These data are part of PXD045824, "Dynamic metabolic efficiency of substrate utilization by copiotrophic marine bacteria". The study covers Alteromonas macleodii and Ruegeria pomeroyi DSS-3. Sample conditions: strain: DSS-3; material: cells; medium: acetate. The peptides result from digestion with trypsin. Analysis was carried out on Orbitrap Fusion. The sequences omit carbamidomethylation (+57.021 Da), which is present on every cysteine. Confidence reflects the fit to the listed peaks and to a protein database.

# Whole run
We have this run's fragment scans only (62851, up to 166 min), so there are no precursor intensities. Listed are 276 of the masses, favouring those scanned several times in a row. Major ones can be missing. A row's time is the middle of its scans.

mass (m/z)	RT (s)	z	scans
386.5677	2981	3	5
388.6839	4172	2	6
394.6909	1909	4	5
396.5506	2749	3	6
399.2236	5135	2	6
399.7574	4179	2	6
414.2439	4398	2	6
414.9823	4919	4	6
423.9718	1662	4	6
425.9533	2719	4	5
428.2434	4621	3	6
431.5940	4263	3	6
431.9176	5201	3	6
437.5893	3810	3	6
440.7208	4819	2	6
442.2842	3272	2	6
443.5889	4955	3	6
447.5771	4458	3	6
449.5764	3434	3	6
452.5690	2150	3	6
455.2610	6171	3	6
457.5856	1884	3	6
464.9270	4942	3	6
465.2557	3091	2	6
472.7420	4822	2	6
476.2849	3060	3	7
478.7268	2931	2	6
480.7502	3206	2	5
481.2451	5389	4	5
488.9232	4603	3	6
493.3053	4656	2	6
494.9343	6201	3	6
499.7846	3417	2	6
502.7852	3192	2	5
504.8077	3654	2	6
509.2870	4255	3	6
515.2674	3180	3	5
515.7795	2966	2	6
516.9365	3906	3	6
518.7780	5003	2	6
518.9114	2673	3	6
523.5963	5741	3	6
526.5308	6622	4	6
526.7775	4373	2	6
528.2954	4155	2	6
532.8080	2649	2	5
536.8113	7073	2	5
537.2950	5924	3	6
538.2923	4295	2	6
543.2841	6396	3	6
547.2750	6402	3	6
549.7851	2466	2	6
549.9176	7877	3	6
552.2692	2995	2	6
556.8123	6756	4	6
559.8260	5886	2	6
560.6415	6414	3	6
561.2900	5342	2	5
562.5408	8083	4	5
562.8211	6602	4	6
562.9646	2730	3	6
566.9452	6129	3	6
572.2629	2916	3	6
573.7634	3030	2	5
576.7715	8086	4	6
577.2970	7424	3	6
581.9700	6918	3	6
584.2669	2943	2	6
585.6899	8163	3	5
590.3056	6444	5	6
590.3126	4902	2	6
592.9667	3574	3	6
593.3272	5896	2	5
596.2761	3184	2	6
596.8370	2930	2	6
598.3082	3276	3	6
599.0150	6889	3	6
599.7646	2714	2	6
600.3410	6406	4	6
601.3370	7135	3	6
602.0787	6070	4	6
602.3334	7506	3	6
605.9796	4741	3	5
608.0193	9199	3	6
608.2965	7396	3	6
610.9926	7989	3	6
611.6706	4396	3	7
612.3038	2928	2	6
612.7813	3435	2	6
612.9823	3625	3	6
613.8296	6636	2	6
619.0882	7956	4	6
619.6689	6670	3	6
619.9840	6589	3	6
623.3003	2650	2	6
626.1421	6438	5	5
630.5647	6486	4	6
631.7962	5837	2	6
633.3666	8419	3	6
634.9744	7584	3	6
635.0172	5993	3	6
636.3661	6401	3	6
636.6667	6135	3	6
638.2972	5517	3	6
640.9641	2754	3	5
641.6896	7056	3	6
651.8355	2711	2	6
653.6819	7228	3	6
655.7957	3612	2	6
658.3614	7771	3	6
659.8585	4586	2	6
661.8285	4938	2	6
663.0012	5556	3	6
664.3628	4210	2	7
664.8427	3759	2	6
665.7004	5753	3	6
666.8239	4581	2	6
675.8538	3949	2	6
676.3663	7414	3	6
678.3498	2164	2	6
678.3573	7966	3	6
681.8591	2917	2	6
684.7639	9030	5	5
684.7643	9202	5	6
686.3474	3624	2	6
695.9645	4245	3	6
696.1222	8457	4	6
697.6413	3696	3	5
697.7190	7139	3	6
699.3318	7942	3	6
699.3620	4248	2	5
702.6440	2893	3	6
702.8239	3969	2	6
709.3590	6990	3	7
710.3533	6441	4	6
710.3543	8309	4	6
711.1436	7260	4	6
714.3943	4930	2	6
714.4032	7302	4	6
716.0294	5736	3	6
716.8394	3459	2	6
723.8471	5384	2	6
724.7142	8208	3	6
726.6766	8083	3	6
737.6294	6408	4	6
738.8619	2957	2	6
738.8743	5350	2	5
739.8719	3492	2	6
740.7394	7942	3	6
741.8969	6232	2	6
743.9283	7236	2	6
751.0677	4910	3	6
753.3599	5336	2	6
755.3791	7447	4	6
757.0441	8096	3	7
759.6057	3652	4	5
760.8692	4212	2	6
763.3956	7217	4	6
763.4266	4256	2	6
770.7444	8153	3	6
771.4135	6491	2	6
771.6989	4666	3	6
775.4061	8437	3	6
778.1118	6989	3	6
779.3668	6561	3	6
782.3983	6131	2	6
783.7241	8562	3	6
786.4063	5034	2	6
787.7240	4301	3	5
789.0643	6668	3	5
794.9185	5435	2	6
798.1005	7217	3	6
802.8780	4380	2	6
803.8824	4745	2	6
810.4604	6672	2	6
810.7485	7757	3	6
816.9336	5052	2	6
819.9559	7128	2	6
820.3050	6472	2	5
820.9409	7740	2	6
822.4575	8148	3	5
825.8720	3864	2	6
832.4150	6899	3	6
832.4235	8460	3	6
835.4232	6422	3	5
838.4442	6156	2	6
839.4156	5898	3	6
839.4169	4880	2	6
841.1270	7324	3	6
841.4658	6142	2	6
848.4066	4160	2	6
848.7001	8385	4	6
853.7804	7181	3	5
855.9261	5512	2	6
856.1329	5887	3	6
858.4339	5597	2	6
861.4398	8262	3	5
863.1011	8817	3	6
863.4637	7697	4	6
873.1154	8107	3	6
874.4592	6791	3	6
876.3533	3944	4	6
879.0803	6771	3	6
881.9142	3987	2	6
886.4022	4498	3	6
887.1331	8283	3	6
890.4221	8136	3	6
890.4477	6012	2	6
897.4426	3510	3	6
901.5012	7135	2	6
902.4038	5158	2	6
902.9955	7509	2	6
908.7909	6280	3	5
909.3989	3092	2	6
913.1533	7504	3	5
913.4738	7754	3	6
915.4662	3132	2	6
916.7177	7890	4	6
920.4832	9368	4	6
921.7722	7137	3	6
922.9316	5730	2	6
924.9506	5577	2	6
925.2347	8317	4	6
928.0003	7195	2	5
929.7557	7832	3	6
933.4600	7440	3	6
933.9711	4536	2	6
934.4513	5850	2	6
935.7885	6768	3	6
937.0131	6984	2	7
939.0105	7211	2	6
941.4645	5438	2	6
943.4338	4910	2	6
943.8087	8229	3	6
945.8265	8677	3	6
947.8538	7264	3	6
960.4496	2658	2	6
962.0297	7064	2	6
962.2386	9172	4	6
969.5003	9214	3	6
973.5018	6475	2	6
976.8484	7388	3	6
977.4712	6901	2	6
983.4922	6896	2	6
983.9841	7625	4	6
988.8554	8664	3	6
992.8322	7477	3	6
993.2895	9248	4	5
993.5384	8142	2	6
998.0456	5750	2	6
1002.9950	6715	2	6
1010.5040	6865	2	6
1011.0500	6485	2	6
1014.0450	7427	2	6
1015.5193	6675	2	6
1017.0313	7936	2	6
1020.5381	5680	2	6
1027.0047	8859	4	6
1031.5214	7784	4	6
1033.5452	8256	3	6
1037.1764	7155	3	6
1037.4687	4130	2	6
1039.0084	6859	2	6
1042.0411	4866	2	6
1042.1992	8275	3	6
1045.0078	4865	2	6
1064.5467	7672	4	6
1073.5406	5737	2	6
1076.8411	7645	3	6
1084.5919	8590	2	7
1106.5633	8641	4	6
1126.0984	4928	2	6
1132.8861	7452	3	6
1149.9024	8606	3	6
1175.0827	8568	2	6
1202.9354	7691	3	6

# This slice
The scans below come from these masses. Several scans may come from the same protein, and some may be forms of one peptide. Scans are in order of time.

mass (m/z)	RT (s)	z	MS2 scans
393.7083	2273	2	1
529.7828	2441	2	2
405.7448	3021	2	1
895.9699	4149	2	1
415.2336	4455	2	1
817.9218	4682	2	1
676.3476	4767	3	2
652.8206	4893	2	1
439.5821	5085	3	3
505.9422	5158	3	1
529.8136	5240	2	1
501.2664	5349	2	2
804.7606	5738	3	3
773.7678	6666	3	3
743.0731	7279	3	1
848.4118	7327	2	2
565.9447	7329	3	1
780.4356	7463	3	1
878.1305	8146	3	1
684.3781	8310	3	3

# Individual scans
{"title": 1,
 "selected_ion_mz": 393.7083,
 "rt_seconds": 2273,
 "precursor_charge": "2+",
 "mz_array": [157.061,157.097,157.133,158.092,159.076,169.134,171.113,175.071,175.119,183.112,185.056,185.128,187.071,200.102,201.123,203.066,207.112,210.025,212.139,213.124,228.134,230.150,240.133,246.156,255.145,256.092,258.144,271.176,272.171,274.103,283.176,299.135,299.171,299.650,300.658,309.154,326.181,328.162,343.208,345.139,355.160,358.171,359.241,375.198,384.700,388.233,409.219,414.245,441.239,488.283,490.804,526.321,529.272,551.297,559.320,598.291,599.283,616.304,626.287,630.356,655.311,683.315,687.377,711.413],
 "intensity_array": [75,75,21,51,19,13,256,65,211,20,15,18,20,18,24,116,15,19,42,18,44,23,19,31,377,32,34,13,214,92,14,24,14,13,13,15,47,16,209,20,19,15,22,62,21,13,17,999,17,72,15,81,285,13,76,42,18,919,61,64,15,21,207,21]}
Peptide candidates:
* GLSDAAPR (confident, 99%)
From: PAN domain protein (SPO0133, Q5LWT4)
Peak assignments:
y1-NH3 158.092
int. DA-CO 159.076
b2 171.113
int. SD-CO 175.071
y1 175.119
int. LS-H2O 183.112
int. SD-H2O 185.056
int. DA 187.071
int. LS 201.123
int. SD 203.066
a3 230.150
b3-H2O 240.133
y2-NH3 255.145
int. SDA-H2O 256.092
b3 258.144
y2 272.171
int. SDA 274.103
y6-H2O++ 299.650
y3-NH3 326.181
y3 343.208
int. SDAA 345.139
b4-H2O 355.160
parent-H2O++ 384.700
y4 414.245
y5 529.272
y6-H2O 598.291
y6-NH3 599.283
y6 616.304
Probable co-eluting peptide: VGAAIAER (2+, m/z 393.73): b2 157.097, b3 228.134, b4 299.171, y3 375.198, y4 488.283, y5 559.320, y6 630.356, y7 687.377

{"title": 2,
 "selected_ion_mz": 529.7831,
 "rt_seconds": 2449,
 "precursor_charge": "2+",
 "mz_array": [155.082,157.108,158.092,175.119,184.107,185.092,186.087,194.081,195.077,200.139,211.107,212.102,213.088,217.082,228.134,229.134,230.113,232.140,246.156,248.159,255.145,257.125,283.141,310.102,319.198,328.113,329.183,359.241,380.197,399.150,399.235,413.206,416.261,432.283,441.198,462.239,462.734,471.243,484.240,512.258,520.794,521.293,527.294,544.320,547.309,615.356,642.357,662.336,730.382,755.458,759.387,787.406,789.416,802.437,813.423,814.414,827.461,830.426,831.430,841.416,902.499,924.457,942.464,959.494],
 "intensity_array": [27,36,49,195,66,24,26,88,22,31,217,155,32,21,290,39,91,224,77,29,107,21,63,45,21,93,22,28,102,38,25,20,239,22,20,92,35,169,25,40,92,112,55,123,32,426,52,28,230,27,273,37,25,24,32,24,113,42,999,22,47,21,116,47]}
Peptide candidates:
* VQTDAQGLAR (confident, 99%)
From: PAN domain protein (SPO0133, Q5LWT4)
Peak assignments:
y1-H2O 157.108
y1-NH3 158.092
y1 175.119
int. QG 186.087
a2 200.139
b2-NH3 211.107
int. QT-H2O 212.102
int. TD 217.082
b2 228.134
int. QT 230.113
y2 246.156
int. AQG 257.125
b3 329.183
y3 359.241
y4-NH3 399.235
y4 416.261
y9-H2O++ 471.243
y5-NH3 527.294
y5 544.320
y6 615.356
y7 730.382
y8 831.430
y9-NH3 942.464
y9 959.494

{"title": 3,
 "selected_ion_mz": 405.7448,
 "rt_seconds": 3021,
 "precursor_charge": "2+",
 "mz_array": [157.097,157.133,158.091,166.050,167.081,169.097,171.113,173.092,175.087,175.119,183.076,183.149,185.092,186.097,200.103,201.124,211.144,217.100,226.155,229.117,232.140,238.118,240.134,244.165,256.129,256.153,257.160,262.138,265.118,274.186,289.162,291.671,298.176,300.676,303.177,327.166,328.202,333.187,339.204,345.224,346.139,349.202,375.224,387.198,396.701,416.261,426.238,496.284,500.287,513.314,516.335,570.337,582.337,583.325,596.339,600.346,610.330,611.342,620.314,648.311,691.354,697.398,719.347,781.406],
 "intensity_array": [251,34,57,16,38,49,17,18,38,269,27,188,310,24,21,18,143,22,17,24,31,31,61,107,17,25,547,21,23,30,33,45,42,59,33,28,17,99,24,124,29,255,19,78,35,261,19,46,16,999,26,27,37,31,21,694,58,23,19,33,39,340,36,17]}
Peptide candidates:
* LPSPAAVR (confident, 99%)
From: PAN domain protein (SPO0133, Q5LWT4)
Peak assignments:
int. PS-CO 157.097
y1-NH3 158.091
int. PS-H2O 167.081
int. PA 169.097
int. AV 171.113
y1 175.119
a2 183.149
int. PS 185.092
int. PS iso1 186.097
b2 211.144
int. SPA-H2O 238.118
int. PAA 240.134
int. SPA 256.129
y5++ 257.160
y2 274.186
y6-H2O++ 291.671
b3 298.176
y6++ 300.676
int. SPAA 327.166
int. PAAV 339.204
y3 345.224
y7++ 349.202
y4 416.261
y5-NH3 496.284
y5 513.314
y6-H2O 582.337
y6 600.346
y7 697.398

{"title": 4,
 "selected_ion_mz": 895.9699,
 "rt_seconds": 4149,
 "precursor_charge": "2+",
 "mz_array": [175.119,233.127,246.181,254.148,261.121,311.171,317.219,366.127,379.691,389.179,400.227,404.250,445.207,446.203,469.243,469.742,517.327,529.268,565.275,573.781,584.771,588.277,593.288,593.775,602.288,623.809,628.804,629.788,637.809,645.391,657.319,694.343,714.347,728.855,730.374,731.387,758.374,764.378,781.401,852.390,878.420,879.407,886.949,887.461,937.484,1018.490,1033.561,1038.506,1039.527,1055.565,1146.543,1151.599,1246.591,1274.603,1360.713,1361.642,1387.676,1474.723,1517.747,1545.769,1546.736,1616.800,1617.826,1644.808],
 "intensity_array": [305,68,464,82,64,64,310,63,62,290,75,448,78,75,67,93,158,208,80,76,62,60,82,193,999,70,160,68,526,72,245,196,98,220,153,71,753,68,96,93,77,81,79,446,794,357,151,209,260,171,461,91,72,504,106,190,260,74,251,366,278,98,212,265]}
Peptide candidates:
* RGVSEQTPYQGALSAVK (confident, 99%)
From: PAN domain protein (SPO0133, Q5LWT4)
Peak assignments:
int. PY-CO 233.127
y2 246.181
int. PY 261.121
y3 317.219
int. PYQ 389.179
b4 400.227
y4 404.250
int. PYQG 446.203
y5 517.327
b5 529.268
b10-NH3++ 565.275
b10++ 573.781
b11-H2O++ 593.288
b11-NH3++ 593.775
b11++ 602.288
b12-H2O++ 628.804
b12++ 637.809
y7 645.391
b6 657.319
b13++ 694.343
b14-H2O++ 728.855
b7 758.374
b15-H2O++ 764.378
parent-H2O++ 886.949
parent-NH3++ 887.461
b9 1018.490
y10 1033.561
b10 1146.543
b12 1274.603
b13 1387.676
b14 1474.723
b15 1545.769
y16-H2O 1616.800
y16-NH3 1617.826
b16 1644.808

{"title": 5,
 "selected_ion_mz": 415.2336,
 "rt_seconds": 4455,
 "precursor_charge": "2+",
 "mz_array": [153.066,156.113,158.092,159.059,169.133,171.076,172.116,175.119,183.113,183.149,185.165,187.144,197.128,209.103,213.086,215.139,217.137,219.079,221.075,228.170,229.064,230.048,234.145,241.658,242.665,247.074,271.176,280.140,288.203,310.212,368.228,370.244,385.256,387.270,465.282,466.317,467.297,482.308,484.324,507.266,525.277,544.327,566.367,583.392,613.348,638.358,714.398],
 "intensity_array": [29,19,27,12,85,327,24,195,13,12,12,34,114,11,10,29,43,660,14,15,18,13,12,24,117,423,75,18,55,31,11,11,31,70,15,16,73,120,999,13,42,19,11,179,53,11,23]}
Peptide candidates:
* DMVPVLR (confident, 99%)
From: PAN domain protein (SPO0133, Q5LWT4)
Peak assignments:
y1-NH3 158.092
int. VP-CO 169.133
y1 175.119
int. VP 197.128
a2 219.079
b2-H2O 229.064
y4++ 242.665
b2 247.074
y2-NH3 271.176
y2 288.203
int. PVL 310.212
y3-NH3 370.244
y3 387.270
y4-NH3 467.297
y4 484.324
y5-NH3 566.367
y5 583.392
Probable co-eluting peptide: LTMPPLR (2+, m/z 414.24): b2 215.139, y3 385.256, y4 482.308, y5 613.348, y6 714.398

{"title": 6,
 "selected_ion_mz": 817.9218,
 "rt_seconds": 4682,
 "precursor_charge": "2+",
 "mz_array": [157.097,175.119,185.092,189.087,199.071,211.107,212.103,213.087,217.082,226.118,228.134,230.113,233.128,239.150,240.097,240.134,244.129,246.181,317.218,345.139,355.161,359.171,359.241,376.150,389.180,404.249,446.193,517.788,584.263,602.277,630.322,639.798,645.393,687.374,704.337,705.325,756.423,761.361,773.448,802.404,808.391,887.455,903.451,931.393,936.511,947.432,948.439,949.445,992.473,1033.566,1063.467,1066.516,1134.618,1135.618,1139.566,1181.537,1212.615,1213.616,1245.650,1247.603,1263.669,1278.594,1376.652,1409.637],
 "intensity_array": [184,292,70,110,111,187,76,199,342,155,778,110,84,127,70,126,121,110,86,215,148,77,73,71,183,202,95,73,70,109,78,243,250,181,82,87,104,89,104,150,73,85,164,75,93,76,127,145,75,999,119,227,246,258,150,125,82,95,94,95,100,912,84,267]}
Against scan 4, this peptide measures about 156.10 Da lighter. Shared peaks include that scan's y2, y3, y4, y7 and y10. Shifted by that mass: scan 4's b4 to 244.129 (b3 here), b7 to 602.277 (b6 here).
Peptide candidates:
* GVSEQTPYQGALSAVK (confident, 99%)
From: PAN domain protein (SPO0133, Q5LWT4)
Peak assignments:
b2 157.097
b3-H2O 226.118
b3 244.129
y2 246.181
y3 317.218
int. SEQ 345.139
b4-H2O 355.161
int. PYQ 389.180
y4 404.249
b6-H2O 584.263
b6 602.277
int. PYQGAL 630.322
y7 645.393
y8-NH3 756.423
y8 773.448
y9 936.511
y10 1033.566
y11 1134.618
y11 iso1 1135.618
y12-NH3 1245.650
Probable co-eluting peptide: VQMPDYTDQAELAR (2+, m/z 818.88): y1 175.119, b2 228.134, b3 359.171, y3 359.241, y6 687.374, y7 802.404, y8 903.451, y9 1066.516, y10 1181.537, y11 1278.594, y12 1409.637

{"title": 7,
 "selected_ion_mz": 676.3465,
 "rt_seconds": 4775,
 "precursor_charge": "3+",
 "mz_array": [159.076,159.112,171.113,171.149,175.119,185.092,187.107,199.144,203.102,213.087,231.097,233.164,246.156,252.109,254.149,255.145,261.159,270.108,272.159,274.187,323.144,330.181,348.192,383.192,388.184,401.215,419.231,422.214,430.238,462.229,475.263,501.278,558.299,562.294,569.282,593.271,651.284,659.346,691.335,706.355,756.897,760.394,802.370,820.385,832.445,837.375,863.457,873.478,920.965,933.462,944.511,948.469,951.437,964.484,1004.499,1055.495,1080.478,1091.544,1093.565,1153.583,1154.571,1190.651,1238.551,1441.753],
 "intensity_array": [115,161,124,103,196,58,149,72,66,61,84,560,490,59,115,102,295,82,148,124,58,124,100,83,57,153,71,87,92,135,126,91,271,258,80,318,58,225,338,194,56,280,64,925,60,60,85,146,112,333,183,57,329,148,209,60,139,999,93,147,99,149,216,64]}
Peptide candidates:
* VSDGGVAGGHVFALTTGASAPR (confident, 99%)
From: PAN domain protein (SPO0133, Q5LWT4)
Peak assignments:
a2 159.112
y1 175.119
b2 187.107
int. GGH 252.109
y2-NH3 255.145
int. AGGH 323.144
y7++ 330.181
y4 430.238
y5 501.278
y6 558.299
y7 659.346
y16++ 756.897
y8 760.394
y19++ 863.457
y9 873.478
y20++ 920.965
y10 944.511
y21++ 964.484
y12 1190.651
y15 1441.753

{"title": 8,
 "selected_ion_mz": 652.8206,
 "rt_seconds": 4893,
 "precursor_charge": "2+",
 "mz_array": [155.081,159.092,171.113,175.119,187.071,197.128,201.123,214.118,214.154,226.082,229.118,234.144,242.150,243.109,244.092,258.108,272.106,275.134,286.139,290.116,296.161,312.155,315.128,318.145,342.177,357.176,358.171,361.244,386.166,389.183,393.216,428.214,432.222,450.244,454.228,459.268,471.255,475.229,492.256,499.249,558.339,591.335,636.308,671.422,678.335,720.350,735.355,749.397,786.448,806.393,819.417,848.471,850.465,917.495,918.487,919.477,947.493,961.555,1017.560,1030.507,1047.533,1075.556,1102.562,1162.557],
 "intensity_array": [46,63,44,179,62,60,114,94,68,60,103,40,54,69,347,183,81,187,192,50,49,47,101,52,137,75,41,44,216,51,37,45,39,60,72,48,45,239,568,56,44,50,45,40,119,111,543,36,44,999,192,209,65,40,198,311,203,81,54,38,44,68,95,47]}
Peptide candidates:
* AADQIAGWPGYR (confident, 99%)
From: PAN domain protein (SPO0133, Q5LWT4)
Peak assignments:
int. PG 155.081
Imm-W 159.092
y1 175.119
int. AD 187.071
int. QI-CO 214.154
int. QI 242.150
int. DQ 244.092
b3 258.108
int. ADQ 315.128
int. PGY 318.145
a4 358.171
b4 386.166
int. ADQI 428.214
a5 471.255
y4-NH3 475.229
y4 492.256
b5 499.249
y5 678.335
y6 735.355
y7 806.393
y8 919.477
y9-NH3 1030.507
y9 1047.533
y10 1162.557
Probable co-eluting peptide: VEGAPTLADFQR (2+, m/z 652.33): b2 229.118, b3 286.139, b4 357.176, y3 450.244, b5 454.228, y5 636.308, y6 749.397, y8 947.493, y10 1075.556

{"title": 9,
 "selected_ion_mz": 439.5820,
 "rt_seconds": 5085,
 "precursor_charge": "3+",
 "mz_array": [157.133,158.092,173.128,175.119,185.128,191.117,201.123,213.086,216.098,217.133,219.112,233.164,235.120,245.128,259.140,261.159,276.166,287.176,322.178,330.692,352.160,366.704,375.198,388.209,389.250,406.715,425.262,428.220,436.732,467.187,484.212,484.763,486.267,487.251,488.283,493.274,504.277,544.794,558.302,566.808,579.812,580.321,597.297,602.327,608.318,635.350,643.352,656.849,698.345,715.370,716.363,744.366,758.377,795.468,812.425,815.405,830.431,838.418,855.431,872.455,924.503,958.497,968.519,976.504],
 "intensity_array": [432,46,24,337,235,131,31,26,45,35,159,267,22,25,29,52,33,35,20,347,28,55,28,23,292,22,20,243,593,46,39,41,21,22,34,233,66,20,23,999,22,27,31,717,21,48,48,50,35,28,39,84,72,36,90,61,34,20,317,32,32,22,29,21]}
Peptide candidates:
* LAFLPDRDLTR (confident, 99%)
From: PAN domain protein (SPO0133, Q5LWT4)
Peak assignments:
a2 157.133
y1-NH3 158.092
y1 175.119
b2 185.128
int. AF-CO 191.117
int. PD 213.086
int. AF 219.112
int. FL-CO 233.164
y2-NH3 259.140
int. FL 261.159
y2 276.166
y5-NH3++ 322.178
y5++ 330.692
y6++ 388.209
y3 389.250
y7-NH3++ 428.220
y7++ 436.732
int. PDRD 484.212
y8-NH3++ 484.763
y4-H2O 486.267
y4-NH3 487.251
y8++ 493.274
y4 504.277
y9++ 566.808
int. PDRDL 597.297
y10++ 602.327
y5-NH3 643.352
int. PDRDLT 698.345
y6-NH3 758.377
y7-NH3 855.431
y7 872.455
y8-NH3 968.519

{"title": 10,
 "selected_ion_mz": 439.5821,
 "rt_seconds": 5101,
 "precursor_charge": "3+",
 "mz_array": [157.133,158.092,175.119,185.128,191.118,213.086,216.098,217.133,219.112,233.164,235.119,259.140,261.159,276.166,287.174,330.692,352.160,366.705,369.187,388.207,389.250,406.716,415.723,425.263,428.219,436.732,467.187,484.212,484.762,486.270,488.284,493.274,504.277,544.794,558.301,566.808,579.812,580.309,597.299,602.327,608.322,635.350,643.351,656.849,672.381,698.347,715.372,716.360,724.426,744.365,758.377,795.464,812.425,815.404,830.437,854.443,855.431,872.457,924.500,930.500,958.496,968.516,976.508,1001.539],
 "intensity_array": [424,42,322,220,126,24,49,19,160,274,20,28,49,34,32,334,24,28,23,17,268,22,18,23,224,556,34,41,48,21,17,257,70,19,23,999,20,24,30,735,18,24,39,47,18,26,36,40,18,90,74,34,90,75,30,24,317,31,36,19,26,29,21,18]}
Same precursor as scan 9 and at about the same time. Shared peaks include scan 9's y4, y5++, y6++, y7, y7++, y8++, y9++ and y10++.
Peptide candidates:
* LAFLPDRDLTR (confident, 99%)
From: PAN domain protein (SPO0133, Q5LWT4)
Peak assignments:
a2 157.133
y1-NH3 158.092
y1 175.119
b2 185.128
int. AF-CO 191.118
int. PD 213.086
int. AF 219.112
int. FL-CO 233.164
y2-NH3 259.140
int. FL 261.159
y2 276.166
y5++ 330.692
int. PDR 369.187
y6++ 388.207
y3 389.250
y7-NH3++ 428.219
y7++ 436.732
int. PDRD 484.212
y8-NH3++ 484.762
y4-H2O 486.270
y8++ 493.274
y4 504.277
y9++ 566.808
int. PDRDL 597.299
y10++ 602.327
y5-NH3 643.351
int. PDRDLT 698.347
y6-NH3 758.377
y7-H2O 854.443
y7-NH3 855.431
y7 872.457
y8-NH3 968.516

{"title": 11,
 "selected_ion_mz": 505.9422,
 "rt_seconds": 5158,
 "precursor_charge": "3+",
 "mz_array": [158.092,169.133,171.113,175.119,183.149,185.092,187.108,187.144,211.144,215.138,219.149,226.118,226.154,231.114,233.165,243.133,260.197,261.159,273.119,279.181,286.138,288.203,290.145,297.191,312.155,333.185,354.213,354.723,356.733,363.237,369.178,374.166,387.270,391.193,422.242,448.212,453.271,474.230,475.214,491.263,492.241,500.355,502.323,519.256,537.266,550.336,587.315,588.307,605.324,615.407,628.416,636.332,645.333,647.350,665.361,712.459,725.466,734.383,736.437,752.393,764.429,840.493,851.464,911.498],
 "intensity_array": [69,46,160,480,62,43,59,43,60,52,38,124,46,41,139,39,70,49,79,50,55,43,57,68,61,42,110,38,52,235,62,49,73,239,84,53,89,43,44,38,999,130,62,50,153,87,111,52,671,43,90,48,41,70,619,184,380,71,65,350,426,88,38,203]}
Peptide candidates:
* KPAGPVDVFLTTDR (confident, 99%)
From: PAN domain protein (SPO0133, Q5LWT4)
Peak assignments:
y1-NH3 158.092
y1 175.119
int. LT-CO 187.144
int. LT 215.138
int. PAG 226.118
b2 226.154
int. FL-CO 233.165
int. FL 261.159
y2-NH3 273.119
b3-H2O 279.181
y2 290.145
b3 297.191
int. PVD 312.155
b7++ 333.185
b4 354.213
int. GPVD 369.178
y3-NH3 374.166
y3 391.193
int. PAGPV 422.242
y4-H2O 474.230
y4-NH3 475.214
y4 492.241
int. PAGPVD 537.266
b6 550.336
y5-H2O 587.315
y5 605.324
b7-H2O 647.350
b7 665.361
y6-H2O 734.383
a8 736.437
y6 752.393
b8 764.429
y7 851.464
b9 911.498

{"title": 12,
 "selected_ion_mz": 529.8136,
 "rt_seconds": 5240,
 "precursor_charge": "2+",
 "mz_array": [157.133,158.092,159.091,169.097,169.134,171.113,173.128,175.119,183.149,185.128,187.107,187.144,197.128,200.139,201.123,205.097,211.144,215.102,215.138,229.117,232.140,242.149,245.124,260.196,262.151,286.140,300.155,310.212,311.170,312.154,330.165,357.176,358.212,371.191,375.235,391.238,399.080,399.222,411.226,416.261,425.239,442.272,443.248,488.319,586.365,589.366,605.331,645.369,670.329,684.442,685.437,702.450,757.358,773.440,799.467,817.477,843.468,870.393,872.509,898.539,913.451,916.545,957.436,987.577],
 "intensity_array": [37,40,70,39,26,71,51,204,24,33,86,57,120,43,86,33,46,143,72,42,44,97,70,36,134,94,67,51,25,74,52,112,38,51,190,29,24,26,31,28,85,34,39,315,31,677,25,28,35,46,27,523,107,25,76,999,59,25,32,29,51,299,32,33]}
Peptide candidates:
* AAVDLTLISR (confident, 99%)
From: PAN domain protein (SPO0133, Q5LWT4)
Peak assignments:
y1-NH3 158.092
int. AV 171.113
int. IS-CO 173.128
y1 175.119
int. VD-CO 187.107
int. LT-CO 187.144
int. LT-H2O 197.128
int. IS 201.123
int. VD 215.102
int. LT 215.138
int. DL 229.117
b3 242.149
y2-NH3 245.124
y2 262.151
int. AVD 286.140
int. DLT-H2O 312.154
int. DLT 330.165
b4 357.176
y3-NH3 358.212
y3 375.235
int. AVDL 399.222
int. DLTL 443.248
y4 488.319
y5 589.366
y6-H2O 684.442
y6 702.450
y7-H2O 799.467
y7 817.477
y8-H2O 898.539
y8 916.545
y9 987.577

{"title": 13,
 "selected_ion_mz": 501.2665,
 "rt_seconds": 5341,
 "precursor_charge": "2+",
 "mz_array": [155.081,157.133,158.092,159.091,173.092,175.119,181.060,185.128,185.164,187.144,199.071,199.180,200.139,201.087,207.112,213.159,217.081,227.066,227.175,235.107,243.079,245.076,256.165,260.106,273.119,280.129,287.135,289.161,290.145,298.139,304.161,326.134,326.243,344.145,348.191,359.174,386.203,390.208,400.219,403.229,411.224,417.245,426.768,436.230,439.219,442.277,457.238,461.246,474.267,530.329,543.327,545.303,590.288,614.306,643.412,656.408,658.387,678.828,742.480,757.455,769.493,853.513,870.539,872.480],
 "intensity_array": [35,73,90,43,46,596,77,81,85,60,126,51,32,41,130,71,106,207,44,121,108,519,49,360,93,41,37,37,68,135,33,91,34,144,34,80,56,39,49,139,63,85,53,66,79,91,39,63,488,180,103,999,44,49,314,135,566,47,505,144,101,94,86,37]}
Peptide candidates:
* EDVLAALDR (confident, 99%)
From: PAN domain protein (SPO0133, Q5LWT4)
Peak assignments:
int. LA-CO 157.133
y1-NH3 158.092
y1 175.119
int. LA 185.128
int. VL-CO 185.164
int. VL 213.159
a2 217.081
b2-H2O 227.066
b2 245.076
int. LAA 256.165
y2-NH3 273.119
y2 290.145
b3-H2O 326.134
b3 344.145
y3-NH3 386.203
y3 403.229
b4-H2O 439.219
y4 474.267
y5 545.303
y6 658.387
y7 757.455
y8 872.480
Probable co-eluting peptide: MQVILLER (2+, m/z 501.29): b2 260.106, y2 304.161, b3 359.174, y3 417.245, y4 530.329, y5 643.412, y6 742.480, y7 870.539

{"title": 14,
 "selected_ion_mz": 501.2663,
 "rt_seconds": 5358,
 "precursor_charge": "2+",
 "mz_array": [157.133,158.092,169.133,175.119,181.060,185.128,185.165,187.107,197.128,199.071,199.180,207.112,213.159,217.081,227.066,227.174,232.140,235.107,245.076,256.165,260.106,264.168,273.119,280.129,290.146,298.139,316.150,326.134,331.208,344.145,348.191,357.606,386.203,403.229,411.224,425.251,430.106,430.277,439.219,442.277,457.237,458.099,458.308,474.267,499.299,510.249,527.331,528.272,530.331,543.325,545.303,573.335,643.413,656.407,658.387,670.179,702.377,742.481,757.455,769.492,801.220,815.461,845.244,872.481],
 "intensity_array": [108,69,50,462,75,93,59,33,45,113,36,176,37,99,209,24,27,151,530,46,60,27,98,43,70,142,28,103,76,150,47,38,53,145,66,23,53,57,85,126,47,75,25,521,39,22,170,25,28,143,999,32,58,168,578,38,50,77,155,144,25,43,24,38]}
Same precursor as scan 13 and at about the same time. Shared peaks include scan 13's y1, y2, y3, y4, y5, y6, y7 and y8.
Peptide candidates:
* EDVLAALDR (confident, 99%)
From: PAN domain protein (SPO0133, Q5LWT4)
Peak assignments:
int. LA-CO 157.133
y1-NH3 158.092
y1 175.119
int. LA 185.128
int. VL-CO 185.165
int. VL 213.159
a2 217.081
b2-H2O 227.066
b2 245.076
int. LAA 256.165
y2-NH3 273.119
y2 290.146
a3 316.150
b3-H2O 326.134
b3 344.145
y3-NH3 386.203
y3 403.229
b4-H2O 439.219
y4 474.267
y5 545.303
y6 658.387
y7 757.455
y8 872.481

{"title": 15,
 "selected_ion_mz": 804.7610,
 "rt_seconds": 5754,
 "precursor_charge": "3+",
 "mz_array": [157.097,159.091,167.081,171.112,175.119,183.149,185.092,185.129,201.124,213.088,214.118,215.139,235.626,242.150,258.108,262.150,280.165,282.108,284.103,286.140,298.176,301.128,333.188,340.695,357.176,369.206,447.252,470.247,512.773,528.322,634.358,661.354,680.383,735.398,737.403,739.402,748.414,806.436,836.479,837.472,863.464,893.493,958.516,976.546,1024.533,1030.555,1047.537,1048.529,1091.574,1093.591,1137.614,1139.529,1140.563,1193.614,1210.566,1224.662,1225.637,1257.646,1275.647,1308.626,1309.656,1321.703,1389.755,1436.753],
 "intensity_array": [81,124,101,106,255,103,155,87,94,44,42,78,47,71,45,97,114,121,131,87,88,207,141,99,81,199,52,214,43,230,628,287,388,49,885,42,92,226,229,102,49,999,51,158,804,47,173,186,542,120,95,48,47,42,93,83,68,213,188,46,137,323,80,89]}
Peptide candidates: unknown

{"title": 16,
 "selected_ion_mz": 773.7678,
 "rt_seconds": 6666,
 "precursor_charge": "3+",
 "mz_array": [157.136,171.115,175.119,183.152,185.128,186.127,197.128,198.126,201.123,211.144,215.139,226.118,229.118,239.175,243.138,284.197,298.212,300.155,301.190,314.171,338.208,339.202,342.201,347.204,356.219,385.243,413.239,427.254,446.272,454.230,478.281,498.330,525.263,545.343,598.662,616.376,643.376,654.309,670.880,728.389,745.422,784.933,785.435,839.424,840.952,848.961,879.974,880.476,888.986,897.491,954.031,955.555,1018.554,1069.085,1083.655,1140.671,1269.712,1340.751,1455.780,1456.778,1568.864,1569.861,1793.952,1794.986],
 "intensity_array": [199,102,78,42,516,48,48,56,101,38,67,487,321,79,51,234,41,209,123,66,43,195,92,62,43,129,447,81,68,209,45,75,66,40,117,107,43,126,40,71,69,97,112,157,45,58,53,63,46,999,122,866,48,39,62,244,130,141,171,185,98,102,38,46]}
Peptide candidates:
* LAVEIPQIDAEGKPLEAVVTAR (confident, 99%)
From: PAN domain protein (SPO0133, Q5LWT4)
Peak assignments:
a2 157.136
y1 175.119
b2 185.128
int. VT 201.123
int. IP 211.144
int. PQ 226.118
int. VE 229.118
b3 284.197
int. AVE 300.155
int. LEA 314.171
int. IPQ 339.202
int. VEI 342.201
y3 347.204
a4 385.243
b4 413.239
y4 446.272
int. PQID 454.230
y9++ 478.281
int. PQIDA 525.263
y5 545.343
y6 616.376
int. PQIDAE 654.309
y13++ 670.880
y14++ 728.389
y7 745.422
y15++ 784.933
y15++ iso1 785.435
y16++ 848.961
y17++ 897.491
y18++ 954.031
y9 955.555
y19++ 1018.554
y10 1083.655
y11 1140.671
y12 1269.712
y13 1340.751
y14 1455.780
y14 iso1 1456.778
y15 1568.864
y15 iso1 1569.861

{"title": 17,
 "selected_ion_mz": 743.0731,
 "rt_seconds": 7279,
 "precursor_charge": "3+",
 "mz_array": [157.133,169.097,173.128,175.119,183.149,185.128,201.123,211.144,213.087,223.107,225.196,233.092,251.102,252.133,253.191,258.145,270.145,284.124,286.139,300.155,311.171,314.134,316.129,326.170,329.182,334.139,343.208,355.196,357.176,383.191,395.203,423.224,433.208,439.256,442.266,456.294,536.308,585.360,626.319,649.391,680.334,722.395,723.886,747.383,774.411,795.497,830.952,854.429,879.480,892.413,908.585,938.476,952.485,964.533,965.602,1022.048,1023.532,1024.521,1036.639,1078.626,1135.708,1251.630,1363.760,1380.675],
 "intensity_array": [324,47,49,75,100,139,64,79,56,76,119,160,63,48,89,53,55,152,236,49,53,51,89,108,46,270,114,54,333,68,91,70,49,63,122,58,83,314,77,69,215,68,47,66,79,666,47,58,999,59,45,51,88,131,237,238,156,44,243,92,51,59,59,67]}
Peptide candidates:
* AIDGLPLTAILTRPDGVEYGR (confident, 99%)
From: PAN domain protein (SPO0133, Q5LWT4)
Peak assignments:
a2 157.133
y1 175.119
b2 185.128
int. IDG 286.139
b3 300.155
a4 329.182
b4 357.176
int. DGLP 383.191
y3 395.203
y6 680.334
y13++ 723.886
y14++ 774.411
y15++ 830.952
y16++ 879.480
y8 892.413
y18++ 964.533
y19++ 1022.048
Probable co-eluting peptide: YSTPADVLEDLATEHELPAR (3+, m/z 743.03): b2 251.102, y3 343.208, y4 456.294, y6 722.395, y8 952.485, y11 1251.630, y12 1380.675

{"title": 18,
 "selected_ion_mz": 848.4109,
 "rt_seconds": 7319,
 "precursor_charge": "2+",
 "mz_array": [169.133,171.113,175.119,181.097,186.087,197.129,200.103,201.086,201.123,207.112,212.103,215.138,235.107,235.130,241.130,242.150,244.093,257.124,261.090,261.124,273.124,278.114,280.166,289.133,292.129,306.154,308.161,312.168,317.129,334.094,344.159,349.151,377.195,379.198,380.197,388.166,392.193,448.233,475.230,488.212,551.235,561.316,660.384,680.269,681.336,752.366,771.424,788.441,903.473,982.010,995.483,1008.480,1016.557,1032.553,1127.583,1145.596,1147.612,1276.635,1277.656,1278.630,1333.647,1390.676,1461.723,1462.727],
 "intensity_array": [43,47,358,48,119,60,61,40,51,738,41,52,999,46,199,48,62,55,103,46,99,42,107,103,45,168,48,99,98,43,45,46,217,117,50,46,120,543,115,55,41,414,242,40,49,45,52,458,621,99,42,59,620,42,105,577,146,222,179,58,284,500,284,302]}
Peptide candidates:
* YAAGGMELDQVIAAMR (confident, 99%)
From: PAN domain protein (SPO0133, Q5LWT4)
Peak assignments:
y1 175.119
int. AGG 186.087
int. AAG 200.103
a2 207.112
b2 235.107
int. DQ 244.093
int. AAGG 257.124
int. ME 261.090
y2-NH3 289.133
y2 306.154
int. AGGM 317.129
y3 377.195
y4 448.233
b6 551.235
y5 561.316
y6 660.384
b7 680.269
y7-NH3 771.424
y7 788.441
y8 903.473
y9 1016.557
y10-H2O 1127.583
y10 1145.596
y11 1276.635
y12 1333.647
b14 1390.676
y14 1461.723
y14 iso1 1462.727

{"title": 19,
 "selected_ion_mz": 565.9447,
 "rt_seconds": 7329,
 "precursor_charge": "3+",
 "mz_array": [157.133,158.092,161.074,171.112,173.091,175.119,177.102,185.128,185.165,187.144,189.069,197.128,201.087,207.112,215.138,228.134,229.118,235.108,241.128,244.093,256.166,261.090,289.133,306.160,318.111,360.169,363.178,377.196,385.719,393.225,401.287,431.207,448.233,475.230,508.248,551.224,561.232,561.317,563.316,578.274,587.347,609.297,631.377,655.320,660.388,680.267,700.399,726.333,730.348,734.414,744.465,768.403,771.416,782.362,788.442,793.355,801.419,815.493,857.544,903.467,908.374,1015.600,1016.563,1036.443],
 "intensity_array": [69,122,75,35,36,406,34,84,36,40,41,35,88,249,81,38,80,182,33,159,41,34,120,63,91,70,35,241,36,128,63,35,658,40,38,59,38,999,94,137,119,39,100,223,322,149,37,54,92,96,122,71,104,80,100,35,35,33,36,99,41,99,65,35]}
The same neutral mass as scan 18, at another charge and at about the same time. Recurring here: scan 18's y2, y3, y4, y5, y6, y7, y8 and y9.
Peptide candidates:
* YAAGGMELDQVIAAMR (confident, 99%)
From: PAN domain protein (SPO0133, Q5LWT4)
Peak assignments:
int. IA-CO 157.133
y1-NH3 158.092
int. GM-CO 161.074
y1 175.119
int. IA 185.128
int. GM 189.069
a2 207.112
int. QV 228.134
int. LD 229.118
b2 235.108
int. DQ 244.093
int. IAA 256.166
int. ME 261.090
y2-NH3 289.133
y2 306.160
int. GME 318.111
y3-NH3 360.169
y3 377.196
y4-NH3 431.207
y4 448.233
b6 551.224
y5 561.317
y6 660.388
b7 680.267
y7-NH3 771.416
y7 788.442
b8 793.355
y8 903.467
b9 908.374
y9 1016.563
b10 1036.443

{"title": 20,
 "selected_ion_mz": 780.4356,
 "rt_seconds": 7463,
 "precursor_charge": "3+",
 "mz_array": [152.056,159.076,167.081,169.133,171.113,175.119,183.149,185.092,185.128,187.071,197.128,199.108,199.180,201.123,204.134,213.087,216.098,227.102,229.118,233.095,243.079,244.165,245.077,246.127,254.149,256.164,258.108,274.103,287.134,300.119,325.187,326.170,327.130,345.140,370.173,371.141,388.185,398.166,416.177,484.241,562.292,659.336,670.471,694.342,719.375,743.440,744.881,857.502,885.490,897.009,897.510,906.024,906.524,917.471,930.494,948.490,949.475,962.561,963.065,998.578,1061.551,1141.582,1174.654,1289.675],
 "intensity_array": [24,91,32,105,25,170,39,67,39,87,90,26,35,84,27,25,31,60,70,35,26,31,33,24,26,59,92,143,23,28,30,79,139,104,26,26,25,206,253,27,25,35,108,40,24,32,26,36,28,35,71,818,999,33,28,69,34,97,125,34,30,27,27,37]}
Peptide candidates:
* SADAAIPVETVNATTLDLILRR (fairly confident, 90%)
From: PAN domain protein (SPO0133, Q5LWT4)
Peak assignments:
b2 159.076
int. PV-CO 169.133
y1 175.119
int. AI 185.128
int. AD 187.071
int. PV 197.128
int. TV 201.123
int. VE 229.118
int. AAI 256.164
int. ADA 258.108
b3 274.103
int. NAT 287.134
int. PVE 326.170
b4-H2O 327.130
b4 345.140
a5 388.185
b5-H2O 398.166
b5 416.177
y5 670.471
y13++ 743.440
y15++ 857.502
y16-H2O++ 897.009
y16-NH3++ 897.510
y16++ 906.024
y16++ iso1 906.524
y17++ 962.561
y17++ iso1 963.065

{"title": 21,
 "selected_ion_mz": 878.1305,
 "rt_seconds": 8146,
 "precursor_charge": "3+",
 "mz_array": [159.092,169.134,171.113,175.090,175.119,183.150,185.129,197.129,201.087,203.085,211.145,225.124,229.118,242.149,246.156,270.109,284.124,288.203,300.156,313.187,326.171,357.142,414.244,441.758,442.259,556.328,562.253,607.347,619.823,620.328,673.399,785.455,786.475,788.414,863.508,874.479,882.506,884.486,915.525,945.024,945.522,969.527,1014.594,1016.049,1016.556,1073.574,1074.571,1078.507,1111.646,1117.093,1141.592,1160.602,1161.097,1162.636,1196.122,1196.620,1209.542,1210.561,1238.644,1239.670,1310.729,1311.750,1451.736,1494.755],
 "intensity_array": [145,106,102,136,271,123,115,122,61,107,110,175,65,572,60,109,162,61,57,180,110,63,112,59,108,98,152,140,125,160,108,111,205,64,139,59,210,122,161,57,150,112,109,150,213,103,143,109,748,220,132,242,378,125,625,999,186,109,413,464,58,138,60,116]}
Peptide candidates:
* IDFDLALPDAPILPGDSPPLSIEAR (fairly confident, 90%)
From: PAN domain protein (SPO0133, Q5LWT4)
Peak assignments:
y1 175.119
b2 229.118
y2 246.156
y8++ 441.758
y12++ 619.823
y12++ iso1 620.328
y7 785.455
b7 788.414
y17++ 874.479
y8 882.506
y9 969.527
y11 1141.592
y12 1238.644

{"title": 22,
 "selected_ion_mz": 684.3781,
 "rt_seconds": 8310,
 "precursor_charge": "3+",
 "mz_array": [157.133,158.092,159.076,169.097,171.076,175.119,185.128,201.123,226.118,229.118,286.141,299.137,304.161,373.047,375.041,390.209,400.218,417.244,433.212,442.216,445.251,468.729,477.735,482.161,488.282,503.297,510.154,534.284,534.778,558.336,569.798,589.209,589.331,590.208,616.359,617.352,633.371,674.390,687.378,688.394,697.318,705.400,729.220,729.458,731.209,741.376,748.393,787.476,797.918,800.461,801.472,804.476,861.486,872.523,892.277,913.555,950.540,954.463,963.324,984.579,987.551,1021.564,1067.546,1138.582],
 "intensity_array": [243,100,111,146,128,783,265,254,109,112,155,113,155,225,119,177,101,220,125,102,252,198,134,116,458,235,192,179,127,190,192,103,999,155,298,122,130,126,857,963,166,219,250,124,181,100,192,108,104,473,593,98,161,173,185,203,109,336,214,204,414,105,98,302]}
Peptide candidates:
* ADRPGAEVSALALLAQALER (confident, 99%)
From: PAN domain protein (SPO0133, Q5LWT4)
Peak assignments:
y1-NH3 158.092
a2 159.076
y1 175.119
int. PGA 226.118
y2 304.161
y3-NH3 400.218
y3 417.244
b9-H2O++ 433.212
b9++ 442.216
b10-H2O++ 468.729
b10++ 477.735
y4 488.282
b12++ 569.798
y6 687.378
y7 800.461
b10 954.463
y9 984.579
b11 1067.546
b12 1138.582

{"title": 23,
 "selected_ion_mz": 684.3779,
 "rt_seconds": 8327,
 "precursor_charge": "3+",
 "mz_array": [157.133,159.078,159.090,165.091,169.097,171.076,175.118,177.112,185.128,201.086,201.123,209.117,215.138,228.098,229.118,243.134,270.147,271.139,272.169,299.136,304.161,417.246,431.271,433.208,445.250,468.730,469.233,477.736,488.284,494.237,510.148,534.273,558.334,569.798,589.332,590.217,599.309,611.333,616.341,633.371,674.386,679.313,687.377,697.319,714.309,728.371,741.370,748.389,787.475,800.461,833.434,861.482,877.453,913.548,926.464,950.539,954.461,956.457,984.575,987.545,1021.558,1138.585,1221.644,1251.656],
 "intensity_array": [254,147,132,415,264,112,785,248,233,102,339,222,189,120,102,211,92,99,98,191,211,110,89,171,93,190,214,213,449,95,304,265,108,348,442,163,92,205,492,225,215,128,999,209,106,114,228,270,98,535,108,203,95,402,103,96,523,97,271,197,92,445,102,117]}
Same precursor as scan 22 and at about the same time. The peaks in common include scan 22's b12++, y1, y2, y3, y4, y6, y7 and y9.
Peptide candidates:
* ADRPGAEVSALALLAQALER (confident, 99%)
From: PAN domain protein (SPO0133, Q5LWT4)
Peak assignments:
int. AL-CO 157.133
a2 159.078
y1 175.118
int. AL 185.128
int. AE 201.086
int. EV-CO 201.123
int. LE-CO 215.138
int. EV 229.118
int. LE 243.134
int. AQA 271.139
y2 304.161
y3 417.246
b9-H2O++ 433.208
b10-H2O++ 468.730
b10-H2O++ iso1 469.233
b10++ 477.736
y4 488.284
b11++ 534.273
b12++ 569.798
y5-NH3 599.309
y5 616.341
b7-H2O 679.313
y6 687.377
b7 697.319
y7 800.461
y8 913.548
a10 926.464
b10 954.461
y9 984.575
b12 1138.585
b13 1251.656
Probable co-eluting peptide: TGSAYYAPATSAIEMAEAYLKDQKR (4+, m/z 684.59): y3 431.271, b7 714.309, y6 787.475, y7 950.539

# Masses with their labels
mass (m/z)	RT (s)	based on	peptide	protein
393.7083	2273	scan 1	GLSDAAPR	PAN domain protein (Q5LWT4)
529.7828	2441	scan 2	VQTDAQGLAR	PAN domain protein (Q5LWT4)
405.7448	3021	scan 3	LPSPAAVR	PAN domain protein (Q5LWT4)
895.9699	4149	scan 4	RGVSEQTPYQGALSAVK	PAN domain protein (Q5LWT4)
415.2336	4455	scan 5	DMVPVLR	PAN domain protein (Q5LWT4)
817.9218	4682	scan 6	GVSEQTPYQGALSAVK	PAN domain protein (Q5LWT4)
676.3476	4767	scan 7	VSDGGVAGGHVFALTTGASAPR	PAN domain protein (Q5LWT4)
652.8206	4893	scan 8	AADQIAGWPGYR	PAN domain protein (Q5LWT4)
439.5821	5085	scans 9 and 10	LAFLPDRDLTR	PAN domain protein (Q5LWT4)
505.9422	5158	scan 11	KPAGPVDVFLTTDR	PAN domain protein (Q5LWT4)
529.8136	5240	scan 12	AAVDLTLISR	PAN domain protein (Q5LWT4)
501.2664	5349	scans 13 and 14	EDVLAALDR	PAN domain protein (Q5LWT4)
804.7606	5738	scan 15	no label	-
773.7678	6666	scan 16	LAVEIPQIDAEGKPLEAVVTAR	PAN domain protein (Q5LWT4)
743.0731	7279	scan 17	AIDGLPLTAILTRPDGVEYGR	PAN domain protein (Q5LWT4)
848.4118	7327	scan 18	YAAGGMELDQVIAAMR	PAN domain protein (Q5LWT4)
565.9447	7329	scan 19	YAAGGMELDQVIAAMR	PAN domain protein (Q5LWT4)
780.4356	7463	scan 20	SADAAIPVETVNATTLDLILRR	PAN domain protein (Q5LWT4)
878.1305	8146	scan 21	IDFDLALPDAPILPGDSPPLSIEAR	PAN domain protein (Q5LWT4)
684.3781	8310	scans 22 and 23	ADRPGAEVSALALLAQALER	PAN domain protein (Q5LWT4)

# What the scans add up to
- Scans 1, 2, 3, 4, 5, 6, 7, 8, 9, 10, 11, 12, 13, 14, 16, 17, 18, 19, 20, 21, 22 and 23: 18 peptides of PAN domain protein (SPO0133, Q5LWT4). These scans cover residues 83-107, 117-127, 139-154, 215-234, 240-246, 255-263, 377-398, 509-526, 534-543, 590-603, 625-645, 647-668, 699-723, 743-754 and 782-803 of its 1808 residues.